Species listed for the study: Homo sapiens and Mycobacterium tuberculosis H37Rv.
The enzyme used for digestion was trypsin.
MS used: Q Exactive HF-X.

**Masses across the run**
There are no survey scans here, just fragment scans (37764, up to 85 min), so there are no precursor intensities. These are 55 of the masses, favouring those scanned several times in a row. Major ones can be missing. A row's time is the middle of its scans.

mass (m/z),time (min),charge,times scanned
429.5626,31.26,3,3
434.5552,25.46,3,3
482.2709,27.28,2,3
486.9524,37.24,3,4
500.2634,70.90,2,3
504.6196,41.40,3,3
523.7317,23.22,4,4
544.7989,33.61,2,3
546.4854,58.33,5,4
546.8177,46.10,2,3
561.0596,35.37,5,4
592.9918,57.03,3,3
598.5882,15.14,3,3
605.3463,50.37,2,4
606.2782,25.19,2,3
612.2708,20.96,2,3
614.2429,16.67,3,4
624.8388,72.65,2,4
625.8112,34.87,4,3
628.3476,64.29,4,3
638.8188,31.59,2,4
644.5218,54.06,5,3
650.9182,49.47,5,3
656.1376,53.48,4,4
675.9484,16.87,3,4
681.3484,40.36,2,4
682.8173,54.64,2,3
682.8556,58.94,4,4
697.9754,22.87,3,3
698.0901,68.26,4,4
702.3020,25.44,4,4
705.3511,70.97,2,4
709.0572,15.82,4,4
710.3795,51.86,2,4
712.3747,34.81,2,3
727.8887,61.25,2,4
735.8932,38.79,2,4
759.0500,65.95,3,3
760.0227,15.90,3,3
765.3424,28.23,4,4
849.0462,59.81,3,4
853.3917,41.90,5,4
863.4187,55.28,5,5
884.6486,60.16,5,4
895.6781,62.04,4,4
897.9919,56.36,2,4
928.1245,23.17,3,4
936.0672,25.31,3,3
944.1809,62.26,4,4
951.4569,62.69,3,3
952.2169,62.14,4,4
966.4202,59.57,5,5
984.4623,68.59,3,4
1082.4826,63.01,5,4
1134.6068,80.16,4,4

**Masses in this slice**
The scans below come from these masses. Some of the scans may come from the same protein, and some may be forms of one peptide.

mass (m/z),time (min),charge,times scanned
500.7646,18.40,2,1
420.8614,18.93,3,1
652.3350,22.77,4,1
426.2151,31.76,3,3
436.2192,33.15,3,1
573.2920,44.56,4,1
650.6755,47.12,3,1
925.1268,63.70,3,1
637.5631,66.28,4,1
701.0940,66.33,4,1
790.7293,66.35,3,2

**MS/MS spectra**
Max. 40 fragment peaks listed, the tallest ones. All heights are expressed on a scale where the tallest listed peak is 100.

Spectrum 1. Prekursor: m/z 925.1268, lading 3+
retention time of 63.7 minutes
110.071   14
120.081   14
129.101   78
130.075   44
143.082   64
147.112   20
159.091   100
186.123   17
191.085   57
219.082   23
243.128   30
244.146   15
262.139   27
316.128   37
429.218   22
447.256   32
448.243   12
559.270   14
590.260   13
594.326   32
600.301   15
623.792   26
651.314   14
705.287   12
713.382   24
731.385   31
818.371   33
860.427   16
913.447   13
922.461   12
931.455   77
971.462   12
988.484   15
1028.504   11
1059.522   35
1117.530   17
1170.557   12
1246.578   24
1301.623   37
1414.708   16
Explained peaks: 110.071: H immonium, 120.081: F immonium, 129.101: y_1-18, 147.112: y_1, 159.091: W immonium, 186.123: internal-GK, 191.085: a_2, 219.082: b_2, 262.139: y_2, 316.128: internal-WE, 447.256: y_4, 559.270: b_10(2+), 590.260: b_6, 594.326: y_5, 623.792: b_11(2+), 651.314: y_11(2+), 705.287: b_7, 731.385: y_6, 818.371: b_8, 860.427: y_7, 913.447: b_9-18, 931.455: b_9, 971.462: y_8-17, 988.484: y_8, 1059.522: y_9, 1117.530: b_10, 1170.557: y_10-17, 1246.578: b_11, 1301.623: y_11, 1414.708: y_12
Putative peptide: SMGGKEDLIWELLNQAQEHFGKDK (firm)
Source protein: Serotransferrin (TF, P02787)

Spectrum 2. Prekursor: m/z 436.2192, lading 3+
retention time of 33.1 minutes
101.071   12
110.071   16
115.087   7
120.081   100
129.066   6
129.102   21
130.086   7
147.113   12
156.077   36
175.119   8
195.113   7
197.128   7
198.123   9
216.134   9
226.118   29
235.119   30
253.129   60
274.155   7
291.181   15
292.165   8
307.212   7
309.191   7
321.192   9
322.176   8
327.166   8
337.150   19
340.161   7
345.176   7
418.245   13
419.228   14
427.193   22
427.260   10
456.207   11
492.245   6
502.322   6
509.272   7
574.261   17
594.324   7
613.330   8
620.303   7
Explained peaks: 101.071: Q immonium, 110.071: H immonium, 120.081: F immonium, 156.077: y_1, 198.123: b_2-18, 216.134: b_2, 235.119: y_2-18, 253.129: y_2, 327.166: b_3-18, 340.161: y_3, 345.176: b_3, 427.193: y_4, 492.245: b_4, 574.261: y_5, 620.303: b_5
Putative peptide: SKEFQLFSSPH (firm)
Source protein: Serotransferrin (TF, P02787)

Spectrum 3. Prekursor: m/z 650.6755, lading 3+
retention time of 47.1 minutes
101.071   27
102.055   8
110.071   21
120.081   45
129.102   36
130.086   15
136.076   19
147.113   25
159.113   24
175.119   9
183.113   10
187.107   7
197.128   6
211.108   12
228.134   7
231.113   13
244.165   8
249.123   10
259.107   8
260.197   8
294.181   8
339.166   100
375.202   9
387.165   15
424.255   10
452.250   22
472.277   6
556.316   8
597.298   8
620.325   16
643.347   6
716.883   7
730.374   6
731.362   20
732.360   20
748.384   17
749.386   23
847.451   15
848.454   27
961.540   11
Explained peaks: 101.071: Q immonium, 102.055: a_1, 110.071: H immonium, 120.081: F immonium, 129.102: y_1-18, 130.086: y_1-17, 147.113: y_1, 249.123: a_2, 259.107: b_2-18, 294.181: y_2, 387.165: b_3-18, 556.316: y_9(2+), 643.347: y_11(2+), 716.883: y_12(2+)
Putative peptide: EFQLFSSPHGK[Carbamidomethyl]DLLFK (speculative); EFQLFSSPH[Carbamidomethyl]GKDLLFK (speculative)
Source protein: Serotransferrin (TF, P02787), if the peptide is right

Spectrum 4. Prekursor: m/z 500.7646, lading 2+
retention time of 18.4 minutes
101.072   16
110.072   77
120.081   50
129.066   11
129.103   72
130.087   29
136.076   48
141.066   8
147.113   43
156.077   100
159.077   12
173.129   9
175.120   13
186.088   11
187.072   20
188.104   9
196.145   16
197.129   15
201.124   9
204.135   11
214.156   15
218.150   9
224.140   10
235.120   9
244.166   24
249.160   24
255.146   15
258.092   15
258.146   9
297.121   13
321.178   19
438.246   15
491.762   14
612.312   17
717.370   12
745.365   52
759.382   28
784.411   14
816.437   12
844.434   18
Explained peaks: 101.072: a_1, 110.072: H immonium, 120.081: F immonium, 129.103: y_1-18, 130.087: y_1-17, 147.113: y_1, 204.135: y_2, 214.156: a_2, 224.140: b_2-18, 438.246: y_4, 491.762: prec-18(2+), 612.312: y_6, 759.382: y_7
Putative peptide: QLFSSPHGK (firm)
Source protein: Serotransferrin (TF, P02787)

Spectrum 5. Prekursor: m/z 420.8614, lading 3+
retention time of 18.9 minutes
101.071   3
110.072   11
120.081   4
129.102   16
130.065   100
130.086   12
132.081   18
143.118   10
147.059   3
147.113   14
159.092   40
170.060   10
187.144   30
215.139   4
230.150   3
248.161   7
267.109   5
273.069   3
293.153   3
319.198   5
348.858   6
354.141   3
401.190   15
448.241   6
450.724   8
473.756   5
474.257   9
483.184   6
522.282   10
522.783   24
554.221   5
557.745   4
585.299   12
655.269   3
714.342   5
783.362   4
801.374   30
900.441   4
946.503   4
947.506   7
Explained peaks: 110.072: H immonium, 129.102: y_1-18, 130.086: y_1-17, 147.113: y_1, 159.092: W immonium, 230.150: y_2-18, 248.161: y_2, 293.153: y_5(2+), 319.198: y_3, 354.141: internal-SEH, 401.190: y_7(2+), 448.241: y_4, 450.724: y_8(2+), 483.184: internal-SEHE, 585.299: y_5, 714.342: y_6, 783.362: y_7-18, 801.374: y_7, 900.441: y_8
Putative peptide: WCAVSEHEATK (firm)
Source protein: Serotransferrin (TF, P02787)

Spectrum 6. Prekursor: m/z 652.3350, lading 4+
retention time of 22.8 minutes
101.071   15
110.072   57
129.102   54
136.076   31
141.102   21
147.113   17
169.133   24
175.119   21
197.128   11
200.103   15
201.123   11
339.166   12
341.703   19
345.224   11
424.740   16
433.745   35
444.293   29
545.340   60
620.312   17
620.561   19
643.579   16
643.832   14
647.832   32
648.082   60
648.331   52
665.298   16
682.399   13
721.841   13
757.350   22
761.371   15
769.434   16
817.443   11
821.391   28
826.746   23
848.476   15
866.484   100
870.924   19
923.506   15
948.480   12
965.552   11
Explained peaks: 101.071: Q immonium, 110.072: H immonium, 136.076: Y immonium, 169.133: internal-PV-28, 175.119: y_1, 197.128: internal-PV, 200.103: internal-AQ, 201.123: internal-TV, 341.703: y_6(2+), 345.224: y_3, 424.740: y_8-18(2+), 433.745: y_8(2+), 444.293: y_4, 545.340: y_5, 620.312: y_21(4+), 620.561: y_21(4+)+i, 647.832: prec-18(4+), 648.082: prec-17(4+), 648.331: prec-17(4+)+i, 665.298: b_10(2+), 682.399: y_6, 721.841: b_11(2+), 761.371: y_19(3+), 769.434: y_7, 821.391: b_13(2+), 826.746: y_21(3+), 848.476: y_8-18, 866.484: y_8, 870.924: b_14(2+), 965.552: y_9
Putative peptide: KPVDEYK[Carbamidomethyl]DC[Carbamidomethyl]HLAQVPSHTVVAR (tentative); KPVDEYKDC[Carbamidomethyl]H[Carbamidomethyl]LAQVPSHTVVAR (speculative)
Source protein: Serotransferrin (TF, P02787), if the peptide is right

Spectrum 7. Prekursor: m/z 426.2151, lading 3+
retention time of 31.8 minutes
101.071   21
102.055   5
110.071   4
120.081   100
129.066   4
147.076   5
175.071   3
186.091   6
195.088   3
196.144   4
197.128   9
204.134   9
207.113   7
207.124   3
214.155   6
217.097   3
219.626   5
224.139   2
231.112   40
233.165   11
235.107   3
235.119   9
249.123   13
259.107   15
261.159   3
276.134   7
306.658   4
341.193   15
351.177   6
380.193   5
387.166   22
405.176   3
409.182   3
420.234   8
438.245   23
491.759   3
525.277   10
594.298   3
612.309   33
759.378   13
Against scan 4, the neutral mass is about 276.11 Da heavier. The peaks in common include scan 4's y_2, y_4, y_6 and y_7.
Explained peaks: 101.071: Q immonium, 102.055: a_1, 110.071: H immonium, 120.081: F immonium, 147.076: internal-SS-28, 175.071: internal-SS, 195.088: internal-HG, 204.134: y_2, 207.113: internal-FS-28, 207.124: internal-PH-28, 217.097: internal-FS-18, 219.626: y_4(2+), 233.165: internal-LF-28, 235.107: internal-FS, 235.119: internal-PH, 249.123: a_2, 259.107: b_2-18, 261.159: internal-LF, 276.134: internal-FQ, 306.658: y_6(2+), 341.193: y_3, 380.193: y_7(2+), 387.166: b_3-18, 405.176: b_3, 409.182: internal-SSPH, 420.234: y_4-18, 438.245: y_4, 491.759: y_9-18(2+), 525.277: y_5, 594.298: y_6-18, 612.309: y_6, 759.378: y_7
Putative peptide: EFQLFSSPHGK (firm)
Source protein: Serotransferrin (TF, P02787)

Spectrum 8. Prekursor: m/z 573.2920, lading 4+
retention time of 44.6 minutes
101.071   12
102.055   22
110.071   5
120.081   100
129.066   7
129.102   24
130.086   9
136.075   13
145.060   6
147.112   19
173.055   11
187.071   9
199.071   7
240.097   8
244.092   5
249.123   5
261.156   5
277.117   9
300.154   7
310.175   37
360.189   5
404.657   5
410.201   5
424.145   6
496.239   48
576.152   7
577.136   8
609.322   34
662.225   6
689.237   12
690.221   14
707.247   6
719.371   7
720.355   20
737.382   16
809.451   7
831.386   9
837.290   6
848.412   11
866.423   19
Explained peaks: 102.055: E immonium, 110.071: H immonium, 120.081: F immonium, 129.102: y_1-18, 130.086: y_1-17, 145.060: a_2, 147.112: y_1, 173.055: b_2, 244.092: b_3, 261.156: y_2, 866.423: b_16(2+)
Putative peptide: DGAGDVAFVK[Carbamidomethyl]HSTIFENLANK (speculative); DGAGDVAFVKH[Carbamidomethyl]STIFENLANK (speculative)
Source protein: Serotransferrin (TF, P02787), if the peptide is right

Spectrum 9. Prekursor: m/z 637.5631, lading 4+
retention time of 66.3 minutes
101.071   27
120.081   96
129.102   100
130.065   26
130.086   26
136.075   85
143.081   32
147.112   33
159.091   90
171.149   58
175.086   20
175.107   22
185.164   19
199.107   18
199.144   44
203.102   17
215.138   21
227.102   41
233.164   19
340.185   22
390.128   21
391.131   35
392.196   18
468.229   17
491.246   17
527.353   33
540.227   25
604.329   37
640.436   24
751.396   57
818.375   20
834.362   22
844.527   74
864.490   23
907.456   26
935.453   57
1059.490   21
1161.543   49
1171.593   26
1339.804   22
Explained peaks: 101.071: Q immonium, 120.081: F immonium, 129.102: y_1-18, 130.086: y_1-17, 147.112: y_1, 159.091: W immonium, 834.362: b_8, 1171.593: y_10
Putative peptide: SM[Oxidation]GGKEDLIWELLNQAQEHFGK at M+1 (speculative); SM[Oxidation]GGKEDLIWELLN[Deamidated]QAQEHFGK (speculative)
Source protein: Serotransferrin (TF, P02787), if the peptide is right

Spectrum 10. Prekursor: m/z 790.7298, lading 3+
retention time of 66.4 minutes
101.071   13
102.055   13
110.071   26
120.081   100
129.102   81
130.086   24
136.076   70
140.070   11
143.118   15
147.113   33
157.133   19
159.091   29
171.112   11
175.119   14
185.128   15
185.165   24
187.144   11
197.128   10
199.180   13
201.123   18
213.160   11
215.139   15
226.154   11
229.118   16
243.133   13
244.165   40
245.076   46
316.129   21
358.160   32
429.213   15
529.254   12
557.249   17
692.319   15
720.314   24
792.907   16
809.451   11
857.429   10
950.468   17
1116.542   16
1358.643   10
Explained peaks: 101.071: Q immonium, 102.055: a_1, 110.071: H immonium, 120.081: F immonium, 129.102: y_1-18, 130.086: y_1-17, 147.113: y_1, 159.091: W immonium, 201.123: internal-DL-28, 215.139: internal-EL-28, 229.118: internal-DL, 243.133: internal-EL, 245.076: b_2, 316.129: internal-WE, 358.160: b_3, 429.213: internal-IWE, 792.907: y_13(2+), 857.429: y_14(2+), 950.468: y_15(2+), 1116.542: y_9, 1358.643: y_11
Putative peptide: EDLIWELLNQAQEHFGK[Carbamidomethyl]DK (speculative); EDLIWELLNQAQEH[Carbamidomethyl]FGKDK (speculative)
Source protein: Serotransferrin (TF, P02787), if the peptide is right

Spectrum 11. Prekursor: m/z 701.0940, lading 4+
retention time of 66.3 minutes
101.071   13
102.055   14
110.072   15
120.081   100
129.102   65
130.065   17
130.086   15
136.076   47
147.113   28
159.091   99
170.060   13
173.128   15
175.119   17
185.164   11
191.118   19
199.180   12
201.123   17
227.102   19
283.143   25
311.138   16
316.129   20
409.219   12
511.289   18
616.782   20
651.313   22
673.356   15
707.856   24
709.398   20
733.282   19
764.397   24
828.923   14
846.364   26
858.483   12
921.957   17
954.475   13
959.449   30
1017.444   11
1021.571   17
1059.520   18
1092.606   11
Explained peaks: 101.071: Q immonium, 102.055: E immonium, 110.072: H immonium, 120.081: F immonium, 129.102: y_1-18, 130.086: y_1-17, 147.113: y_1, 159.091: W immonium, 316.129: internal-WE, 651.313: y_11(2+), 707.856: y_12(2+), 733.282: b_7, 764.397: y_13(2+), 828.923: y_14(2+), 846.364: b_8, 921.957: y_15(2+), 959.449: b_9, 1059.520: y_9
Putative peptide: [Formyl]-SMGGKEDLIWELLNQAQEHFGKDK (speculative)
Source protein: Serotransferrin (TF, P02787), if the peptide is right

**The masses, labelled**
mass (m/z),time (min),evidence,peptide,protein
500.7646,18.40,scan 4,QLFSSPHGK,TF
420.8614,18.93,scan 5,WCAVSEHEATK,TF
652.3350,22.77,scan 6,KPVDEYK[Carbamidomethyl]DC[Carbamidomethyl]HLAQVPSHTVVAR (only a guess),"TF, if the peptide is right"
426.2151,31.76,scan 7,EFQLFSSPHGK,TF
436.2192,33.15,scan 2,SKEFQLFSSPH,TF
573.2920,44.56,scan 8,DGAGDVAFVK[Carbamidomethyl]HSTIFENLANK (only a guess),"TF, if the peptide is right"
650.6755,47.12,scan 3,EFQLFSSPHGK[Carbamidomethyl]DLLFK (only a guess),"TF, if the peptide is right"
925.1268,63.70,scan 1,SMGGKEDLIWELLNQAQEHFGKDK,TF
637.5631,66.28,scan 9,SM[Oxidation]GGKEDLIWELLNQAQEHFGK at M+1 (only a guess),"TF, if the peptide is right"
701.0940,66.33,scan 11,[Formyl]-SMGGKEDLIWELLNQAQEHFGKDK (only a guess),"TF, if the peptide is right"
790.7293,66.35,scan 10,EDLIWELLNQAQEHFGK[Carbamidomethyl]DK (only a guess),"TF, if the peptide is right"

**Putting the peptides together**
- Scans 1, 2, 4, 5 and 7: 5 peptides of Serotransferrin (TF, P02787). These scans cover residues 27-37 and 274-310 of its 698 residues. Scans 3, 6, 8, 9, 10 and 11 may belong here too.